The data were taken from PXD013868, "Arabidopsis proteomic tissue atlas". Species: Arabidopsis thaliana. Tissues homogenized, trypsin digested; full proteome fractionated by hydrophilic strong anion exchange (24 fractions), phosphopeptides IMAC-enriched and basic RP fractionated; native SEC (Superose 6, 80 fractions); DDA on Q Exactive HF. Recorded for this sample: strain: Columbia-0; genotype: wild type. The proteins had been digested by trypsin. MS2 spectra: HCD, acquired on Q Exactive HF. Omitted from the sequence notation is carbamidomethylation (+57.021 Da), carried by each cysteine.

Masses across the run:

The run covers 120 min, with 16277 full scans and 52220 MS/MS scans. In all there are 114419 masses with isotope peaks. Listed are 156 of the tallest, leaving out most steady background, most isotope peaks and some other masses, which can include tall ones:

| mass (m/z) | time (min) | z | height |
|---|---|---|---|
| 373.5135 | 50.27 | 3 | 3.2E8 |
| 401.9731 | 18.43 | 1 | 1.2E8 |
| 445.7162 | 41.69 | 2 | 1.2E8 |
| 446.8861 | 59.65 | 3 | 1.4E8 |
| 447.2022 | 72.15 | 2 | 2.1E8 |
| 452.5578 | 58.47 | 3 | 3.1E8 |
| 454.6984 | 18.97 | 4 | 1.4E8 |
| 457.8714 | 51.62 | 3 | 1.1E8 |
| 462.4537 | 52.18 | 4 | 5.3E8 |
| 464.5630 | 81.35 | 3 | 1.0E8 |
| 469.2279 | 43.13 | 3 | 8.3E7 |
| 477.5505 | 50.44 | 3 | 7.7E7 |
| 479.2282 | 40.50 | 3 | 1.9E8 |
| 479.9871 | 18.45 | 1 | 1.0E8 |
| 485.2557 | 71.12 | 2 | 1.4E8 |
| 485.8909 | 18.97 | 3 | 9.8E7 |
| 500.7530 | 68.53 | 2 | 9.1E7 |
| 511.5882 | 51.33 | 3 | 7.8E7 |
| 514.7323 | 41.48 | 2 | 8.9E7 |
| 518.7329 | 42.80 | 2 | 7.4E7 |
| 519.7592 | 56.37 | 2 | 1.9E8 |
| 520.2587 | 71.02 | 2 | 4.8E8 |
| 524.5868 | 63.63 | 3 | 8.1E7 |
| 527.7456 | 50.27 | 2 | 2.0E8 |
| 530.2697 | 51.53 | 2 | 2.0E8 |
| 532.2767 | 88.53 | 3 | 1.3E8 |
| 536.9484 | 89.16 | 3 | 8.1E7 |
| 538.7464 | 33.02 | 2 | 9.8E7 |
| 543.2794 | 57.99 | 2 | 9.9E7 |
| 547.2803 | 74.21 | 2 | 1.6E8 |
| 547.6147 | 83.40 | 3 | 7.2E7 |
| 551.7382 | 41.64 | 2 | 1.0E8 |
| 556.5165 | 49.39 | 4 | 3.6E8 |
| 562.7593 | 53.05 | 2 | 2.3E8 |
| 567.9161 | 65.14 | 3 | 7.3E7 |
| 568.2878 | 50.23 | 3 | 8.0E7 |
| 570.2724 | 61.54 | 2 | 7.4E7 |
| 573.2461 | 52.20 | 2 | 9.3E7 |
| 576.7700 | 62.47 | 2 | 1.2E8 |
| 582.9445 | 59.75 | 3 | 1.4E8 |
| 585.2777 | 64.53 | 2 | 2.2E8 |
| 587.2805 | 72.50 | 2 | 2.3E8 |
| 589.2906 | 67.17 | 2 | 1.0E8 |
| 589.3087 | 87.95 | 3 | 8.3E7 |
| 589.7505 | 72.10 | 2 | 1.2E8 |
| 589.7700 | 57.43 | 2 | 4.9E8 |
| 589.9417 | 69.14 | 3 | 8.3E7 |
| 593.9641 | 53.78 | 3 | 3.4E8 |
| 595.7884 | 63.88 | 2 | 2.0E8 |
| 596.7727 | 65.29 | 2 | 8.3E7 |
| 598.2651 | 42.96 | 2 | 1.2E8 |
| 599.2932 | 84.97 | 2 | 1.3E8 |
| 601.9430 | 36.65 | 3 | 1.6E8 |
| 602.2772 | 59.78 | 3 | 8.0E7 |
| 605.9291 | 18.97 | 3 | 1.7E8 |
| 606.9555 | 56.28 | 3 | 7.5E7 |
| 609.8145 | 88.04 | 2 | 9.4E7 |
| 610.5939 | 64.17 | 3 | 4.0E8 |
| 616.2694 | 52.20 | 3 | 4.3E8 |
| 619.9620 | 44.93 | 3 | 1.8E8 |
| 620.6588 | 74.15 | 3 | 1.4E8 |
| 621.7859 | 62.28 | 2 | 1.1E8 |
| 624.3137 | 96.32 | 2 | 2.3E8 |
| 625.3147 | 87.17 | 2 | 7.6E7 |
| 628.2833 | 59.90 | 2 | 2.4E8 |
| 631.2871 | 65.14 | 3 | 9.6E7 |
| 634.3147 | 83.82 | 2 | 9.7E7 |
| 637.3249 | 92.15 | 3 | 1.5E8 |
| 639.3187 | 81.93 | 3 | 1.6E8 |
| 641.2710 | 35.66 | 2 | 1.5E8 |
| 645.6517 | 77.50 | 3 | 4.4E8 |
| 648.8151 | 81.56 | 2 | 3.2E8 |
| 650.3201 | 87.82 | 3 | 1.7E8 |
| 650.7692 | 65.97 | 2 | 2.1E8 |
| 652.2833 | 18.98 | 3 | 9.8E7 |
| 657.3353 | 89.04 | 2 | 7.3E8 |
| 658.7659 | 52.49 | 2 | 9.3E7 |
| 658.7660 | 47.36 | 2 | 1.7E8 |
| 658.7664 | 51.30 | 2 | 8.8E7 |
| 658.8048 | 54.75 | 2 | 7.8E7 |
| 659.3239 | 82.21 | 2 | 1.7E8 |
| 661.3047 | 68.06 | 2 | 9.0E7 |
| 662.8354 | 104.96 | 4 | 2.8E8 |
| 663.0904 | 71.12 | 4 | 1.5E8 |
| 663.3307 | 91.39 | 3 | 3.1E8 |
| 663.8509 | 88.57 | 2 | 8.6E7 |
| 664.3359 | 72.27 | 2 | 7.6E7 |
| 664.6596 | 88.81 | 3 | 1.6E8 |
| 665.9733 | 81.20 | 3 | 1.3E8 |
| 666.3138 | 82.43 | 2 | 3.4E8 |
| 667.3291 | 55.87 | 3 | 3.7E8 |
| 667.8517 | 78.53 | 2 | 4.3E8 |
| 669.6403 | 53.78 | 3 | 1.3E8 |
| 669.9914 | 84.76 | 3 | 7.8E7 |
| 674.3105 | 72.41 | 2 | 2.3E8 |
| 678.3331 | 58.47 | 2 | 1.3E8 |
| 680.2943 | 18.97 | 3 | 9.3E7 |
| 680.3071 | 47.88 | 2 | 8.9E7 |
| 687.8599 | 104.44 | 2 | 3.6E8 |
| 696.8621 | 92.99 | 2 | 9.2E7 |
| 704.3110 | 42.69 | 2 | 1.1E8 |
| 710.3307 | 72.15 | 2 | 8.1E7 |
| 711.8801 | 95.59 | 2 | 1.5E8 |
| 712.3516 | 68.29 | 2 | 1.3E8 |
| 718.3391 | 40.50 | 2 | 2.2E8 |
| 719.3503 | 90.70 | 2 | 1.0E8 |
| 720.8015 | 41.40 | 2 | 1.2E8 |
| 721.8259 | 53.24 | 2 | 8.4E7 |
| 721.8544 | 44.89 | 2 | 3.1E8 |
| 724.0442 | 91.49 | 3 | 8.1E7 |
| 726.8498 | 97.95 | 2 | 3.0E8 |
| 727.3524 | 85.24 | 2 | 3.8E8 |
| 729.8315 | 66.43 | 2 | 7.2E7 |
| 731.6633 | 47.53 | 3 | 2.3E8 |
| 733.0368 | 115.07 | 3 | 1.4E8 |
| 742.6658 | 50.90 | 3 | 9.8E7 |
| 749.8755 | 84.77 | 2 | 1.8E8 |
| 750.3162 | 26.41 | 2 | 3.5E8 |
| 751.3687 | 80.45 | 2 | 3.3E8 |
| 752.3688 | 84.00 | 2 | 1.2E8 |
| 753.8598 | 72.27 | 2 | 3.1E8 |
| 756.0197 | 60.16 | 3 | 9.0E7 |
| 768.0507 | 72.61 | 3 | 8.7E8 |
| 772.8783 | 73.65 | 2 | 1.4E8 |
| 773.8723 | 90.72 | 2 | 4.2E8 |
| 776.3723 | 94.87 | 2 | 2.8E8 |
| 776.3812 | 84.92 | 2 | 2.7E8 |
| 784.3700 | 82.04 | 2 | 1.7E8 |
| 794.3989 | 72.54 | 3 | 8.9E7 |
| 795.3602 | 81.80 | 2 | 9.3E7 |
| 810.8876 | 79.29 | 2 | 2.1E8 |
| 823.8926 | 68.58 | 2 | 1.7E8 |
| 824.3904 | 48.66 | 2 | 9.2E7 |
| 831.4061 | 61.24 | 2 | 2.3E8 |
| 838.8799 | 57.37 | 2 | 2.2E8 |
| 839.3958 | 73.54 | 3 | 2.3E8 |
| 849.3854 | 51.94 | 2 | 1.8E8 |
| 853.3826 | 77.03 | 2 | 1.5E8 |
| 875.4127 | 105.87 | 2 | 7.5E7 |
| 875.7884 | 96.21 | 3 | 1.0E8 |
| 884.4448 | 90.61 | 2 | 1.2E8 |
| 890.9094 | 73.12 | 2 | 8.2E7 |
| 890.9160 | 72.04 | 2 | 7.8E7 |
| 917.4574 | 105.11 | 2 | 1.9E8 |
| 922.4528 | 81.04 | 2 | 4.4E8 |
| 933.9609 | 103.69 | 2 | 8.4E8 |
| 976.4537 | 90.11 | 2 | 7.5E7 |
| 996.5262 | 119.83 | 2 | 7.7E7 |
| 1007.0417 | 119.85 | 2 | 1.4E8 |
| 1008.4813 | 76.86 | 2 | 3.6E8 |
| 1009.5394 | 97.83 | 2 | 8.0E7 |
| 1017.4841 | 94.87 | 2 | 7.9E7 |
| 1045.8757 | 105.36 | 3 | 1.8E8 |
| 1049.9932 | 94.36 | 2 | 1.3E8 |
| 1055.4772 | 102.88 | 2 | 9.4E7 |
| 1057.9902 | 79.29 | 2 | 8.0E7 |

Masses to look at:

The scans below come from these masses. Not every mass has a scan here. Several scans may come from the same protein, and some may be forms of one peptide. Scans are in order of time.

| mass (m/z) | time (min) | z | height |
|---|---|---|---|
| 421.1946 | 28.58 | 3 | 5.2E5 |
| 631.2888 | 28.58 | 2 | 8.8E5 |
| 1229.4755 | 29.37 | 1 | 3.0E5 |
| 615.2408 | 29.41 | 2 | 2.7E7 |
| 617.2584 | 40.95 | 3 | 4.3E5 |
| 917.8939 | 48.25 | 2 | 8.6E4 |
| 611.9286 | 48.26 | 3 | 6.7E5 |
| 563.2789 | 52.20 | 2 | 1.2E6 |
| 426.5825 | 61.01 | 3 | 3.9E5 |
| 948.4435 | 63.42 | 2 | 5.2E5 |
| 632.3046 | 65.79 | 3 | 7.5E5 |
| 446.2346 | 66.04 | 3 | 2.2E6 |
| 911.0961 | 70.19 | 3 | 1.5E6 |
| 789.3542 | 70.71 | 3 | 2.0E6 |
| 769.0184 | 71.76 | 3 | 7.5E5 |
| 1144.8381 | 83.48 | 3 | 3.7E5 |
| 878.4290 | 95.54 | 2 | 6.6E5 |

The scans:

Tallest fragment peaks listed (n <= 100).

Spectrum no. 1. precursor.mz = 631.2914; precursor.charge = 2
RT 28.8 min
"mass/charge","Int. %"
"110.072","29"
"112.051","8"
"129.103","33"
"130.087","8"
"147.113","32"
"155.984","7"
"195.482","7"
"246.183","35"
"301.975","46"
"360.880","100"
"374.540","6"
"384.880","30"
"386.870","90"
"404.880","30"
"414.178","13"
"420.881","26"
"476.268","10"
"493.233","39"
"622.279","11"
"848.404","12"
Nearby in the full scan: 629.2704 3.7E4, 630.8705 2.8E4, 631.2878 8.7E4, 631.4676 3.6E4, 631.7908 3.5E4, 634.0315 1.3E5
Identified fragments:
| m/z | ion |
|---|---|
| 147.11 | y1 +K |
| 246.18 | y2 +V |
| 476.27 | y4 +TE |
| 848.40 | y7 +EQD |
| 493.23 | y8^2 +H |
| 414.18 | b3 +EFH |
| 129.10 | y1-H2O |
| 130.09 | y1-NH3 |
| 622.28 | parent-H2O^2 |
| 110.07 | Imm-H |
Suggested sequence: EFHEQDTEVK
Posterior probability: 90%

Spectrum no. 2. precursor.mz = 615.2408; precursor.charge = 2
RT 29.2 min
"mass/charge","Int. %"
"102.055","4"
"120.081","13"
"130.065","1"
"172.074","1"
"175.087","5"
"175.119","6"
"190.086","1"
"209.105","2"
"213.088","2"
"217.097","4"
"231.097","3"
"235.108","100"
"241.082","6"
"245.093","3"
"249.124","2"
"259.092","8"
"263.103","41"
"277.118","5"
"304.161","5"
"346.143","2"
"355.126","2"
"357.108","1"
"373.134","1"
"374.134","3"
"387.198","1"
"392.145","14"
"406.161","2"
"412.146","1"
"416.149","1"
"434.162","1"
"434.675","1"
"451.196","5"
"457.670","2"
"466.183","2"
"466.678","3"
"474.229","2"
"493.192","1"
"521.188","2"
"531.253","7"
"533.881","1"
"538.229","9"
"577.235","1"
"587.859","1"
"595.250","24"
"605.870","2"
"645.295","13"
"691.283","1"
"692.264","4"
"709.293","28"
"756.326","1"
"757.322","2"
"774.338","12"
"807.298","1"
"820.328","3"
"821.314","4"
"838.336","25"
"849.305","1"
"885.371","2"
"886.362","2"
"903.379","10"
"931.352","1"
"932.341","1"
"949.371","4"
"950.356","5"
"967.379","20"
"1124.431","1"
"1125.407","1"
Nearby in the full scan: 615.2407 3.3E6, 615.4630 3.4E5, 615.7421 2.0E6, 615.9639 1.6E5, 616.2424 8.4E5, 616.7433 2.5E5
Identified fragments:
| m/z | ion |
|---|---|
| 175.12 | y1 +R |
| 304.16 | y2 +E |
| 451.20 | y3 +M(ox) |
| 538.23 | y4 +S |
| 595.25 | y5 +G |
| 709.29 | y6 +N |
| 838.34 | y7 +E |
| 967.38 | y8 +E |
| 263.10 | b2 +DF |
| 392.15 | b3 +E |
| 521.19 | b4 +E |
| 387.20 | y3-CH4SO |
| 474.23 | y4-CH4SO |
| 531.25 | y5-CH4SO |
| 577.24 | y5-H2O |
| 645.30 | y6-CH4SO |
| 691.28 | y6-H2O |
| 346.14 | y6-H2O^2 |
| 774.34 | y7-CH4SO |
| 820.33 | y7-H2O |
| 821.31 | y7-NH3 |
| 903.38 | y8-CH4SO |
| 949.37 | y8-H2O |
| 950.36 | y8-NH3 |
| 245.09 | b2-H2O |
| 374.13 | b3-H2O |
| 235.11 | a2 |
| 493.19 | a4 |
| 231.10 | internal EE-CO |
| 241.08 | internal EE-H2O |
| 249.12 | internal FE-CO |
| 259.09 | internal EE |
| 277.12 | internal FE |
| 355.13 | internal EEN-H2O |
| 373.13 | internal EEN |
| 406.16 | internal FEE |
| 102.06 | Imm-E |
| 120.08 | Imm-F |
Suggested sequence: DFEENGSM(ox)ER
Posterior probability: 99%

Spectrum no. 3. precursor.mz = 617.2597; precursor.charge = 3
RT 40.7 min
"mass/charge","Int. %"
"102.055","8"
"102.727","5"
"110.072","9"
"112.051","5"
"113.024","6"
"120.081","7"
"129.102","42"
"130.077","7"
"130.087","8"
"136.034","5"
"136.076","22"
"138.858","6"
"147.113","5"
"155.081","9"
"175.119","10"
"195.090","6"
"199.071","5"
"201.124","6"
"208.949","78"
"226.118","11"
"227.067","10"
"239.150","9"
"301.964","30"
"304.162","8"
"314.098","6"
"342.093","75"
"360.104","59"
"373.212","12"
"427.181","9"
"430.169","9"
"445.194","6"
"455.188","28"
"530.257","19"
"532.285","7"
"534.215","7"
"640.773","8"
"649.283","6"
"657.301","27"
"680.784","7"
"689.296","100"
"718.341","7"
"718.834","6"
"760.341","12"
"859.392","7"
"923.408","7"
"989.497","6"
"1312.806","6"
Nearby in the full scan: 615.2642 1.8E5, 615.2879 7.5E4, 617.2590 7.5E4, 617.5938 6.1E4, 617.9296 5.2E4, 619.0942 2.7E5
Identified fragments:
| m/z | ion |
|---|---|
| 147.11 | y1 +K |
| 760.34 | y7 |
| 923.41 | y8 +Y |
| 640.77 | y12^2 |
| 689.30 | y13^2 +P |
| 360.10 | b3 +EDD |
| 129.10 | y1-H2O |
| 130.09 | y1-NH3 |
| 657.30 | y13-CH4SO^2 |
| 680.78 | y13-NH3^2 |
| 227.07 | b2-H2O |
| 342.09 | b3-H2O |
| 102.06 | a1 |
| 155.08 | internal PG |
| 195.09 | internal GH |
| 226.12 | internal PGA |
| 455.19 | internal PGAND |
| 110.07 | Imm-H |
| 136.08 | Imm-Y |
Suggested sequence: EDDLPGANDYGGHNM(ox)TK
Posterior probability: 90%

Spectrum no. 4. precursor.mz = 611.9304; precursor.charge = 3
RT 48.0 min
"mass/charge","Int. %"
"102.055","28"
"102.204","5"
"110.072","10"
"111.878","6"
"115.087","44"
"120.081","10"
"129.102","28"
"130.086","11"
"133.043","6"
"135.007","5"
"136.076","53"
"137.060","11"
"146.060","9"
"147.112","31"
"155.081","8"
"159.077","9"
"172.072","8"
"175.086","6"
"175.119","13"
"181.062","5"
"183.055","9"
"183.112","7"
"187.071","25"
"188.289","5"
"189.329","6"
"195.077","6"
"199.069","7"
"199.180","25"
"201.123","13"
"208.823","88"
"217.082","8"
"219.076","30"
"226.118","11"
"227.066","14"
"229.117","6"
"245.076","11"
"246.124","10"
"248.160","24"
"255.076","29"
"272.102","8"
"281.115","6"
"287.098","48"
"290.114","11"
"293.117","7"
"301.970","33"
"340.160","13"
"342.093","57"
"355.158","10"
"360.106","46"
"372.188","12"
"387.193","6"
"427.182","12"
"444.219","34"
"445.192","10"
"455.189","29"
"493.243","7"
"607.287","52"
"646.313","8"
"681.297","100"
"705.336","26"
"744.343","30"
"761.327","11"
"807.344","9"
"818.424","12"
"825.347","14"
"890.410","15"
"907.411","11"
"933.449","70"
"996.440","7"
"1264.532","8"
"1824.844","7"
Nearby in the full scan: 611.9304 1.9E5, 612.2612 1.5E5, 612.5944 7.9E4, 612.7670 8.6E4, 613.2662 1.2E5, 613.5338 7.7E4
Against scan 3, this peptide measures about 15.99 Da lighter. Shared peaks include that scan's b3 and y1. Shifted by that mass, divided by the ion's charge: scan 3's y7 to 744.34, y8 to 907.41, y13^2 to 681.30.
Identified fragments:
| m/z | ion |
|---|---|
| 147.11 | y1 +K |
| 248.16 | y2 +T |
| 493.24 | y4 +NM |
| 744.34 | y7 +GGH |
| 907.41 | y8 +Y |
| 1264.53 | y12 |
| 681.30 | y13^2 +P |
| 245.08 | b2 +ED |
| 360.11 | b3 +D |
| 129.10 | y1-H2O |
| 130.09 | y1-NH3 |
| 227.07 | b2-H2O |
| 342.09 | b3-H2O |
| 102.06 | a1 |
| 217.08 | a2 |
| 226.12 | internal PGA |
| 340.16 | internal PGAN |
| 455.19 | internal PGAND |
| 110.07 | Imm-H |
| 136.08 | Imm-Y |
Suggested sequence: EDDLPGANDYGGHNMTK
Posterior probability: 99%

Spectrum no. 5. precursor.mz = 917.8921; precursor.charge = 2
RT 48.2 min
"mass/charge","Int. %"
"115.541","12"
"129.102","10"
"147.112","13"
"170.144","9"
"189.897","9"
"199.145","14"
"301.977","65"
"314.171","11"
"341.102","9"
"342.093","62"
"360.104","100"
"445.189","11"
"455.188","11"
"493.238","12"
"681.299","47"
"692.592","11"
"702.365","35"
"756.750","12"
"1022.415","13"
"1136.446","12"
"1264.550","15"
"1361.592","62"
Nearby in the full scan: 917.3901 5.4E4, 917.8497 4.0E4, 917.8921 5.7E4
Identified fragments:
| m/z | ion |
|---|---|
| 147.11 | y1 +K |
| 493.24 | y4 +NMT |
| 1264.55 | y12 |
| 1361.59 | y13 +P |
| 681.30 | y13^2 |
| 360.10 | b3 +EDD |
| 129.10 | y1-H2O |
| 342.09 | b3-H2O |
| 455.19 | internal PGAND |
Suggested sequence: EDDLPGANDYGGHNMTK as its M+1 isotope
Posterior probability: 90%

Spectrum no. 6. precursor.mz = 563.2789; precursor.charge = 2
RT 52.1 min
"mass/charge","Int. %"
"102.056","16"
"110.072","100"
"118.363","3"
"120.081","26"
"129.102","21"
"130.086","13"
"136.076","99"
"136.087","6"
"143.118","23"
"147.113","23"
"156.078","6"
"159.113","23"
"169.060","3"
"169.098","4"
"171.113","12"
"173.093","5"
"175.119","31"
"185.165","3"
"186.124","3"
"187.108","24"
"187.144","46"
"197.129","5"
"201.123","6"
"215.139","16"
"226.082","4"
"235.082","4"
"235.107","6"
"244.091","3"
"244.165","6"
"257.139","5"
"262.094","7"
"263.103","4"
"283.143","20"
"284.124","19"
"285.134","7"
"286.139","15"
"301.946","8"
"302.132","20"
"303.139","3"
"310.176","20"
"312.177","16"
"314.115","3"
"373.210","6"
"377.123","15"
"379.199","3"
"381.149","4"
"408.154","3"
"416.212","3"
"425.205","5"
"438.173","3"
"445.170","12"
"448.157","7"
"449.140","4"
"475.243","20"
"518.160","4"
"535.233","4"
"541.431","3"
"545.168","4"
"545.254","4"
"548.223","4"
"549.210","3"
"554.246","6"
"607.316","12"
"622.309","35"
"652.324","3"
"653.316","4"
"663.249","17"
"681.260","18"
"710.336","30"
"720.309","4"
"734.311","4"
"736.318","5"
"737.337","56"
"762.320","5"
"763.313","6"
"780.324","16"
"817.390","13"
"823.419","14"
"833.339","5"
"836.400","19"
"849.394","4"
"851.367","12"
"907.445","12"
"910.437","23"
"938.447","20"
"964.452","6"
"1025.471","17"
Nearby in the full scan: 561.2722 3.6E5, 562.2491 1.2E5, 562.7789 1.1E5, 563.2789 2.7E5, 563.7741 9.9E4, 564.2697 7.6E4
Identified fragments:
| m/z | ion |
|---|---|
| 147.11 | y1 +K |
| 310.18 | y2 +Y |
| 425.21 | y3 +D |
| 554.25 | y4 +E |
| 653.32 | y5 +V |
| 710.34 | y6 +G |
| 823.42 | y7 +L |
| 938.45 | y8 +D |
| 1025.47 | y9 +S |
| 187.11 | b2 +VS |
| 302.13 | b3 +D |
| 129.10 | y1-H2O |
| 130.09 | y1-NH3 |
| 169.10 | b2-H2O |
| 284.12 | b3-H2O |
| 159.11 | a2 |
| 286.14 | internal DLG |
| 102.06 | Imm-E |
| 136.08 | Imm-Y |
Suggested sequence: VSDLGVEDYK as its M+1 isotope
Posterior probability: 99%

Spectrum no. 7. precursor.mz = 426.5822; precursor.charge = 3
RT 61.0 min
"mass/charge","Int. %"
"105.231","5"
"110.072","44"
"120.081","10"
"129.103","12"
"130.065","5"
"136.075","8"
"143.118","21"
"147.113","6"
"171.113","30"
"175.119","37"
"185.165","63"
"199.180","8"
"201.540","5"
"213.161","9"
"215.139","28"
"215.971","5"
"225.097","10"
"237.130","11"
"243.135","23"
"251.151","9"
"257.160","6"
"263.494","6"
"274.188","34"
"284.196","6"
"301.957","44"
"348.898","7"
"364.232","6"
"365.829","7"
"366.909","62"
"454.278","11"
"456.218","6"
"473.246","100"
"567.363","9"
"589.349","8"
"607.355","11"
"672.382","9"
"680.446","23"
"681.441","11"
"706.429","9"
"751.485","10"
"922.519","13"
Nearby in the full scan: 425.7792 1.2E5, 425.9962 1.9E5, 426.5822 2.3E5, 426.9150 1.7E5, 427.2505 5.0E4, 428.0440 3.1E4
Identified fragments:
| m/z | ion |
|---|---|
| 175.12 | y1 +R |
| 473.25 | y4 +PSN |
| 237.13 | y4^2 |
| 171.11 | b2 +GI |
| 284.20 | b3 +L |
| 607.36 | b6 +HVS |
| 706.43 | b7 +V |
| 456.22 | y4-NH3 |
| 589.35 | b6-H2O |
| 143.12 | a2 |
| 364.23 | internal ILH |
| 110.07 | Imm-H |
Suggested sequence: GILHVSVVPSNR
Posterior probability: 99%

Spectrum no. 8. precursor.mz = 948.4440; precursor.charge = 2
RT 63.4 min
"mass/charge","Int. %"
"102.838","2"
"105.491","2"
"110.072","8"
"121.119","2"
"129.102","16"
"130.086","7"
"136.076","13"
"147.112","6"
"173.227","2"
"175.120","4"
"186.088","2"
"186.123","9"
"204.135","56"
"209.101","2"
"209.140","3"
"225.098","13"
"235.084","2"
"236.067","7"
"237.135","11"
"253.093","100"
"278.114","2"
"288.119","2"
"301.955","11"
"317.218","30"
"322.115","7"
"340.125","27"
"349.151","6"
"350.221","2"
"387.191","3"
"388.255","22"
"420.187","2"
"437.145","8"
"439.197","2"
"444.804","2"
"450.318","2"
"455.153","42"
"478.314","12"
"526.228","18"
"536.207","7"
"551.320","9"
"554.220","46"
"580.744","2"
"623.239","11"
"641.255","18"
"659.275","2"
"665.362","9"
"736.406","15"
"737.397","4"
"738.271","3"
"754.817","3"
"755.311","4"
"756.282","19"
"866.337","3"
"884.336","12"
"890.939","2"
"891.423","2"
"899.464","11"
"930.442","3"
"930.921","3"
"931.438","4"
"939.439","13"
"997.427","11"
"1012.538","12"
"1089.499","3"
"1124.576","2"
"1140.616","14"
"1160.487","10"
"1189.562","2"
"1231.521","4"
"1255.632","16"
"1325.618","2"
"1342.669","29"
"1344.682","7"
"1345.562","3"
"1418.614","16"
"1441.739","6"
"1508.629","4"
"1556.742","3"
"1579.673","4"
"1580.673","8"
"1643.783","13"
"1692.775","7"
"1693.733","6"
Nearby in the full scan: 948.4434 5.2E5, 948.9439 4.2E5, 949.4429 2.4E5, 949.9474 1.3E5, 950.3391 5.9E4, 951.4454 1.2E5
Identified fragments:
| m/z | ion |
|---|---|
| 147.11 | y1 +K |
| 204.14 | y2 +G |
| 317.22 | y3 +I |
| 388.26 | y4 +A |
| 551.32 | y5 +Y |
| 665.36 | y6 +N |
| 736.41 | y7 +A |
| 899.46 | y8 +Y |
| 1012.54 | y9 +L |
| 1140.62 | y10 +Q |
| 1255.63 | y11 +N(deam) |
| 1342.67 | y12 +S |
| 1441.74 | y13 +V |
| 1556.74 | y14 +D |
| 1643.78 | y15 +S |
| 890.94 | y16^2 +H |
| 253.09 | b2 +DH |
| 340.13 | b3 +S |
| 455.15 | b4 +D |
| 554.22 | b5 +V |
| 641.26 | b6 +S |
| 756.28 | b7 +N(deam) |
| 884.34 | b8 +Q |
| 997.43 | b9 +L |
| 1160.49 | b10 +Y |
| 580.74 | b10^2 |
| 1231.52 | b11 +A |
| 1345.56 | b12 +N |
| 1508.63 | b13 +Y |
| 754.82 | b13^2 |
| 1579.67 | b14 +A |
| 1692.78 | b15 +I |
| 129.10 | y1-H2O |
| 130.09 | y1-NH3 |
| 186.12 | y2-H2O |
| 1325.62 | y12-NH3 |
| 235.08 | b2-H2O |
| 322.12 | b3-H2O |
| 437.15 | b4-H2O |
| 536.21 | b5-H2O |
| 623.24 | b6-H2O |
| 738.27 | b7-H2O |
| 866.34 | b8-H2O |
| 225.10 | a2 |
| 526.23 | a5 |
| 939.44 | parent-H2O^2 |
| 186.09 | internal AN |
| 278.11 | internal NY |
| 349.15 | internal YAN |
| 420.19 | internal ANYA |
| 439.20 | internal HSDV |
| 110.07 | Imm-H |
| 136.08 | Imm-Y |
| 1580.67 | b14 isotope |
Suggested sequence: DHSDVSN(deam)QLYANYAIGK
Posterior probability: 99%

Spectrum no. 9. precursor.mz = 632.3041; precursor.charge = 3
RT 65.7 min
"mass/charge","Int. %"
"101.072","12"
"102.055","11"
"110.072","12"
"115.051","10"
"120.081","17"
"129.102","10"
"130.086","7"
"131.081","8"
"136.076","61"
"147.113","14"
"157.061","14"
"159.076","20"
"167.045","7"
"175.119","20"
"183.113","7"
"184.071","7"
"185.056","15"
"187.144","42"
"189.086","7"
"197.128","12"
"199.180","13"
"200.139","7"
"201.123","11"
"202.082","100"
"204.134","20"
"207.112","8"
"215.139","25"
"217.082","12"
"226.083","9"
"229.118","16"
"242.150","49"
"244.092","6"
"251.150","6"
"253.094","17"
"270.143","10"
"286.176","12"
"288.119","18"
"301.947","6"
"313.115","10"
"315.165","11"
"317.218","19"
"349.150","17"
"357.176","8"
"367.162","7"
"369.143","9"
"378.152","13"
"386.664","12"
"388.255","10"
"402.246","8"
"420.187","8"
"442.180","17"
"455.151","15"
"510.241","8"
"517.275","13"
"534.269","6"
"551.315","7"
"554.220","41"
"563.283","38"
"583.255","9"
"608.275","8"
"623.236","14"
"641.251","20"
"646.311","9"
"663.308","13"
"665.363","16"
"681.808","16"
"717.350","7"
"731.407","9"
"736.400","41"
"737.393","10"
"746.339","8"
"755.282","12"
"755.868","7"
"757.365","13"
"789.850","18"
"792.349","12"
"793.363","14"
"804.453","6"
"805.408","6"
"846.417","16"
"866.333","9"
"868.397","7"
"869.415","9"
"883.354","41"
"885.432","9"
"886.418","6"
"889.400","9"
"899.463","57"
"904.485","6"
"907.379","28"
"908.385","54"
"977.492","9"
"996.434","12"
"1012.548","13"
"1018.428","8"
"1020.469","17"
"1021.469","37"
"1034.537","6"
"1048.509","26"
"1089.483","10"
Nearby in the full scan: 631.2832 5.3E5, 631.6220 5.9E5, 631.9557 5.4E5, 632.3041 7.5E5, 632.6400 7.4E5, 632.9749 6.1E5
Compared with scan 8, the neutral mass is about 0.98 Da lighter. Shared peaks include scan 8's y2, y3, y4, y5, y6, y7, y8 and y9. Moved by the same mass: scan 8's b8 to 883.35, b9 to 996.43.
Identified fragments:
| m/z | ion |
|---|---|
| 147.11 | y1 +K |
| 204.13 | y2 +G |
| 317.22 | y3 +I |
| 388.26 | y4 +A |
| 551.32 | y5 +Y |
| 665.36 | y6 +N |
| 736.40 | y7 +A |
| 899.46 | y8 +Y |
| 1012.55 | y9 +L |
| 253.09 | b2 +DH |
| 455.15 | b4 +SD |
| 554.22 | b5 +V |
| 641.25 | b6 +S |
| 378.15 | b7^2 +N |
| 883.35 | b8 +Q |
| 442.18 | b8^2 |
| 996.43 | b9 +L |
| 789.85 | b14^2 |
| 129.10 | y1-H2O |
| 130.09 | y1-NH3 |
| 623.24 | b6-H2O |
| 369.14 | b7-H2O^2 |
| 866.33 | b8-NH3 |
| 242.15 | internal AIG |
| 349.15 | internal YAN |
| 420.19 | internal ANYA |
| 101.07 | Imm-Q |
| 110.07 | Imm-H |
| 136.08 | Imm-Y |
Suggested sequence: DHSDVSNQLYANYAIGK
Posterior probability: 99%
Probably co-isolated: TGEVIAHVAEGDAEDINR, 3+, precursor 632.64. Ions: b2 159.08, y1 175.12, b3 288.12, y3 402.25, y4 517.28, y5 646.31, y6 717.35, y8 889.40, y10 1089.48

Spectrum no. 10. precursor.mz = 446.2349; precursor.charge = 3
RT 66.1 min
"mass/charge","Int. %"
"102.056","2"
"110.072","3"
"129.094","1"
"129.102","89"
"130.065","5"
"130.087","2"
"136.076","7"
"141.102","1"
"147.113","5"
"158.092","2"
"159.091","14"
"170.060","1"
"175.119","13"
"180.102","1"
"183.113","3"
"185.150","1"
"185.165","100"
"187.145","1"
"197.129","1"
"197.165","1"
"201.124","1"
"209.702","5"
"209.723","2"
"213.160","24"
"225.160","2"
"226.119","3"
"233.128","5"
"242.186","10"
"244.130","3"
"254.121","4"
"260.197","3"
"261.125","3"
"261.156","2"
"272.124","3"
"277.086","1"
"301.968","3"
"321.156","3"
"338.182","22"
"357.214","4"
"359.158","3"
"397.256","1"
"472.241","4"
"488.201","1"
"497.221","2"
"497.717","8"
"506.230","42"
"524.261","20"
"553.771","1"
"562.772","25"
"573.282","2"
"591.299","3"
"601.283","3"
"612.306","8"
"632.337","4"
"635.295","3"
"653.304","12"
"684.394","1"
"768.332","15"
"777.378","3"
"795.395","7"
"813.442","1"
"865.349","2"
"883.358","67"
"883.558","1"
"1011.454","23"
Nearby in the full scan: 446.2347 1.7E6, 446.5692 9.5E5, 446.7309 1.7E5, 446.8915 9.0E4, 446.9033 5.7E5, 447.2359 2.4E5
Identified fragments:
| m/z | ion |
|---|---|
| 175.12 | y1 +R |
| 338.18 | y2 +Y |
| 524.26 | y3 +W |
| 653.30 | y4 +E |
| 768.33 | y5 +D |
| 883.36 | y6 +D |
| 1011.45 | y7 +K |
| 506.23 | y7^2 |
| 562.77 | y8^2 +I |
| 612.31 | y9^2 +V |
| 213.16 | b2 +LV |
| 684.39 | b6 |
| 813.44 | b7 +E |
| 158.09 | y1-NH3 |
| 321.16 | y2-NH3 |
| 254.12 | y3-NH3^2 |
| 635.30 | y4-H2O |
| 865.35 | y6-H2O |
| 497.22 | y7-H2O^2 |
| 497.72 | y7-NH3^2 |
| 553.77 | y8-H2O^2 |
| 573.28 | b9-NH3^2 |
| 185.17 | a2 |
| 242.19 | internal IK |
| 244.13 | internal KD |
| 357.21 | internal IKD |
| 359.16 | internal KDD |
| 472.24 | internal IKDD |
| 488.20 | internal KDDE |
| 102.06 | Imm-E |
| 136.08 | Imm-Y |
| 159.09 | Imm-W |
Suggested sequence: LVIKDDEWYR
Posterior probability: 99%

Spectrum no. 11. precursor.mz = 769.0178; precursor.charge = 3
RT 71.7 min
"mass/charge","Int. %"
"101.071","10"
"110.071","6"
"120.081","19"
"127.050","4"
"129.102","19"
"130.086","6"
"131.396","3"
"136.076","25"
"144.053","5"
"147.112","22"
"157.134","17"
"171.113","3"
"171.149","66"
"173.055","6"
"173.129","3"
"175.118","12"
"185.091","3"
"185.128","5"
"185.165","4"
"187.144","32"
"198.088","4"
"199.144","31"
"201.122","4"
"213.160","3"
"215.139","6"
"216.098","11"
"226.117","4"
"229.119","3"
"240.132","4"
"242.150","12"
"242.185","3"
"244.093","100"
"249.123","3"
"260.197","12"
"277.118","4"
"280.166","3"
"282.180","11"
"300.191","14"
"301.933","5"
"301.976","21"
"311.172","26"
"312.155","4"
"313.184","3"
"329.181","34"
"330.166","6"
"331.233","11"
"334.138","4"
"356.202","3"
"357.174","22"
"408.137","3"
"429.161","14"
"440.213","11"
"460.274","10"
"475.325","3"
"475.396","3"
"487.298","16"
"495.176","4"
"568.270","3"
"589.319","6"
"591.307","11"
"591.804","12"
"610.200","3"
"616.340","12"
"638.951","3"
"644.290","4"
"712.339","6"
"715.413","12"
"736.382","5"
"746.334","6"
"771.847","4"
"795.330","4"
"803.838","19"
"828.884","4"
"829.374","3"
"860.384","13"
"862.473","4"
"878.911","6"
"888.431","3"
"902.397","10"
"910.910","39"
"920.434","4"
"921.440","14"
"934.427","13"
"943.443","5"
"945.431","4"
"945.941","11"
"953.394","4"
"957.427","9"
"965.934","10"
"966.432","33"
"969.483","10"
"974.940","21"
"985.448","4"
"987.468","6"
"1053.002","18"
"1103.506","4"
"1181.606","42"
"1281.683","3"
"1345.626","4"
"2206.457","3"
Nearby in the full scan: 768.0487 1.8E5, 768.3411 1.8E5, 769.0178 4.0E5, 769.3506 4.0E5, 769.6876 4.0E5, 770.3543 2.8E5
Identified fragments:
| m/z | ion |
|---|---|
| 147.11 | y1 +K |
| 260.20 | y2 +L |
| 331.23 | y3 +A |
| 460.27 | y4 +E |
| 589.32 | y5 +E |
| 736.38 | y6 +F |
| 746.33 | y12^2 |
| 803.84 | y13^2 +D |
| 860.38 | y14^2 +I |
| 910.91 | y15^2 +T |
| 974.94 | y16^2 +Q |
| 173.06 | b2 +GD |
| 244.09 | b3 +A |
| 357.17 | b4 +I |
| 129.10 | y1-H2O |
| 130.09 | y1-NH3 |
| 242.19 | y2-H2O |
| 969.48 | y8-H2O |
| 771.85 | y13-CH4SO^2 |
| 795.33 | y13-NH3^2 |
| 878.91 | y15-CH4SO^2 |
| 902.40 | y15-NH3^2 |
| 965.93 | y16-H2O^2 |
| 966.43 | y16-NH3^2 |
| 568.27 | b6-H2O |
| 216.10 | a3 |
| 329.18 | a4 |
| 312.16 | internal TID-H2O |
| 313.18 | internal AIQ |
| 330.17 | internal TID |
| 101.07 | Imm-Q |
| 110.07 | Imm-H |
| 120.08 | Imm-F |
Suggested sequence: GDAIQTIDM(ox)NQDNHFEEALK
Posterior probability: 99%

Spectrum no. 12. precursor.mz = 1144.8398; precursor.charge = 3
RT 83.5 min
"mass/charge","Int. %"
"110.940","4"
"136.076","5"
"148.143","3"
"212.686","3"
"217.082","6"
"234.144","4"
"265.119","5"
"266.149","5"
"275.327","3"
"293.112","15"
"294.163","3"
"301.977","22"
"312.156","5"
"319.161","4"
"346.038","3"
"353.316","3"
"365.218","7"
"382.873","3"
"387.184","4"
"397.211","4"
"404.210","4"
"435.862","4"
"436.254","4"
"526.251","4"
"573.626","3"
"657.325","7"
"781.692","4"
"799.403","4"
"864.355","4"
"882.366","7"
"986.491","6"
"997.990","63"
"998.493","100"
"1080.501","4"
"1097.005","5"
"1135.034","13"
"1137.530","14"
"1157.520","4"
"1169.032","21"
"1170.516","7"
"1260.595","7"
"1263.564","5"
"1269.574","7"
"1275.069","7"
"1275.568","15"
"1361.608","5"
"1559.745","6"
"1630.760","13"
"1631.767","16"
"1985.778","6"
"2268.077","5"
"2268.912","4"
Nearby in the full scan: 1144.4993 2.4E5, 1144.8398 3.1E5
Identified fragments:
| m/z | ion |
|---|---|
| 234.14 | y2 +SK |
| 397.21 | y3 +Y |
| 526.25 | y4 +E |
| 1169.03 | y20^2 |
| 1275.07 | y22^2 +PD |
| 217.08 | b2 +DT |
| 387.18 | b4 +LG |
| 882.37 | b8 |
| 312.16 | b3-H2O |
| 864.36 | b8-H2O |
| 136.08 | Imm-Y |
| 1275.57 | y22^2 isotope |
Suggested sequence: DTLGCYTAPDPPRPEDLPATCGEM(ox)MIEYSK as its M+2 isotope
Posterior probability: 30%
Competing matches: DTLGCYTAPDPPRPEDLPATCGEMM(ox)IEYSK as its M+2 isotope - 30%; something unlisted - 40%
The site of the modification is ambiguous.

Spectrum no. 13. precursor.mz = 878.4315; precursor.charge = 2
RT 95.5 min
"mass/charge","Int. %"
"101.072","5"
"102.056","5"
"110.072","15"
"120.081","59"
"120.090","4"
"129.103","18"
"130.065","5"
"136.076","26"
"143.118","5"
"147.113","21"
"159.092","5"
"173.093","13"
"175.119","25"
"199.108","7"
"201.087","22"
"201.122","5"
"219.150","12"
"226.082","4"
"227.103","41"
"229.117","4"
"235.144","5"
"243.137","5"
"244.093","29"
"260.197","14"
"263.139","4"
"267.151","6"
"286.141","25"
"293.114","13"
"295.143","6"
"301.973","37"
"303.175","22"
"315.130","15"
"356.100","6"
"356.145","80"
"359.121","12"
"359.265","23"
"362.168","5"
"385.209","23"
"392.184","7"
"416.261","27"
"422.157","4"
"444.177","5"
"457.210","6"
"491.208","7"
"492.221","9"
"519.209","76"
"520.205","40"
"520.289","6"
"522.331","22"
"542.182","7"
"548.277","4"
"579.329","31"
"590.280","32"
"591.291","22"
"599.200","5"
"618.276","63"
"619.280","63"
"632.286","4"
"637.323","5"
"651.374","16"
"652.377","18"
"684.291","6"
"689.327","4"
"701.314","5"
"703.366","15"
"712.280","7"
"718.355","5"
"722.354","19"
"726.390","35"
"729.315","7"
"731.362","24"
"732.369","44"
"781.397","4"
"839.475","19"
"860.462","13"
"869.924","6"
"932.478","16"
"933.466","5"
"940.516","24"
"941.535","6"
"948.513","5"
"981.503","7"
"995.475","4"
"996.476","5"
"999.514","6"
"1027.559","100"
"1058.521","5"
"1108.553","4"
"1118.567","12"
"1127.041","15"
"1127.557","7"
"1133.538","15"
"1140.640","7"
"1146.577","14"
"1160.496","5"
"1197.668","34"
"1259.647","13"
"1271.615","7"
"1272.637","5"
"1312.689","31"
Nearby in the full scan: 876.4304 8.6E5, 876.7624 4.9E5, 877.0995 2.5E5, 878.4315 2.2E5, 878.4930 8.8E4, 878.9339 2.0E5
Identified fragments:
| m/z | ion |
|---|---|
| 175.12 | y1 +R |
| 303.18 | y2 +Q |
| 416.26 | y3 +L |
| 579.33 | y4 +Y |
| 726.39 | y5 +F |
| 839.48 | y6 +L |
| 940.52 | y7 +T |
| 1027.56 | y8 +S |
| 1140.64 | y9 +I |
| 1197.67 | y10 +G |
| 1312.69 | y11 +D |
| 201.09 | b2 +AE |
| 315.13 | b3 +N |
| 444.18 | b4 +E |
| 729.32 | b7 +DGI |
| 542.18 | b5-NH3 |
| 599.20 | b6-NH3 |
| 712.28 | b7-NH3 |
| 1160.50 | b11-NH3 |
| 173.09 | a2 |
| 701.31 | a7 |
| 869.92 | parent-NH3^2 |
| 286.14 | internal DGI |
| 359.12 | internal NED |
| 101.07 | Imm-Q |
| 102.06 | Imm-E |
| 120.08 | Imm-F |
| 136.08 | Imm-Y |
Suggested sequence: AENEDGISTLFYLQR
Posterior probability: 99%

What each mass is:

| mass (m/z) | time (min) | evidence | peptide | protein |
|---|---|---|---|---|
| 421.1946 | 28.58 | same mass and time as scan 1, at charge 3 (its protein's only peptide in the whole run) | EFHEQDTEVK | At1g06620 (rests on one peptide) |
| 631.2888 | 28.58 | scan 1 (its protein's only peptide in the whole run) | EFHEQDTEVK | At1g06620 (rests on one peptide) |
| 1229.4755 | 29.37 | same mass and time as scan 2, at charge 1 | DFEENGSM(ox)ER | VHA-B2 (or a close relative) |
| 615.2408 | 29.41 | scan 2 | DFEENGSM(ox)ER | VHA-B2 (or a close relative) |
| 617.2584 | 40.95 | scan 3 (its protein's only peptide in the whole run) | EDDLPGANDYGGHNM(ox)TK | hypothetical protein (A0A384KH06) (rests on one peptide) |
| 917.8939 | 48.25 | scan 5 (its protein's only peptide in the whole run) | EDDLPGANDYGGHNMTK as its M+1 isotope | hypothetical protein (A0A384KH06) (rests on one peptide) |
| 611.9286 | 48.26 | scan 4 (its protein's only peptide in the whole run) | EDDLPGANDYGGHNMTK | hypothetical protein (A0A384KH06) (rests on one peptide) |
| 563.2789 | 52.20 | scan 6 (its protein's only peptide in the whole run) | VSDLGVEDYK as its M+1 isotope | glucose-6-phosphate 1-epimerase (Q9SVZ5) (rests on one peptide) |
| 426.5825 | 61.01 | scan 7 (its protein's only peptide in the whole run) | GILHVSVVPSNR | glucose-6-phosphate 1-epimerase (Q9SVZ5) (rests on one peptide) |
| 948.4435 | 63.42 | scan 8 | DHSDVSN(deam)QLYANYAIGK | VHA-B2 (or a close relative) |
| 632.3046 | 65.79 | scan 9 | DHSDVSNQLYANYAIGK | VHA-B2 (or a close relative) |
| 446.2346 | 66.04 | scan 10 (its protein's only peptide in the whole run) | LVIKDDEWYR | TET13 (rests on one peptide) |
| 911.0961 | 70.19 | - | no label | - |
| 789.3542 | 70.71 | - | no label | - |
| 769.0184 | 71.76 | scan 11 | GDAIQTIDM(ox)NQDNHFEEALK | CALS11 |
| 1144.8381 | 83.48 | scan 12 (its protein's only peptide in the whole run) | DTLGCYTAPDPPRPEDLPATCGEM(ox)MIEYSK as its M+2 isotope (only a guess) | At1g06620, if the peptide is right (rests on one peptide) |
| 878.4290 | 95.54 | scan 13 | AENEDGISTLFYLQR | CALS11 |

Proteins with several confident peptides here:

- Scans 2, 8 and 9: 2 peptides of V-type proton ATPase subunit B2 (VHA-B2, Q9SZN1). These scans cover residues 224-233 and 391-407 of its 487 residues. Each could also come from a close relative.
- Scans 6 and 7: 2 peptides of glucose-6-phosphate 1-epimerase (At4g25900, Q9SVZ5). These scans cover residues 283-292 and 316-327 of its 329 residues.
- Scans 11 and 13: 2 peptides of Callose synthase 11 (CALS11, Q9S9U0). These scans cover residues 924-938 and 1159-1178 of its 1768 residues.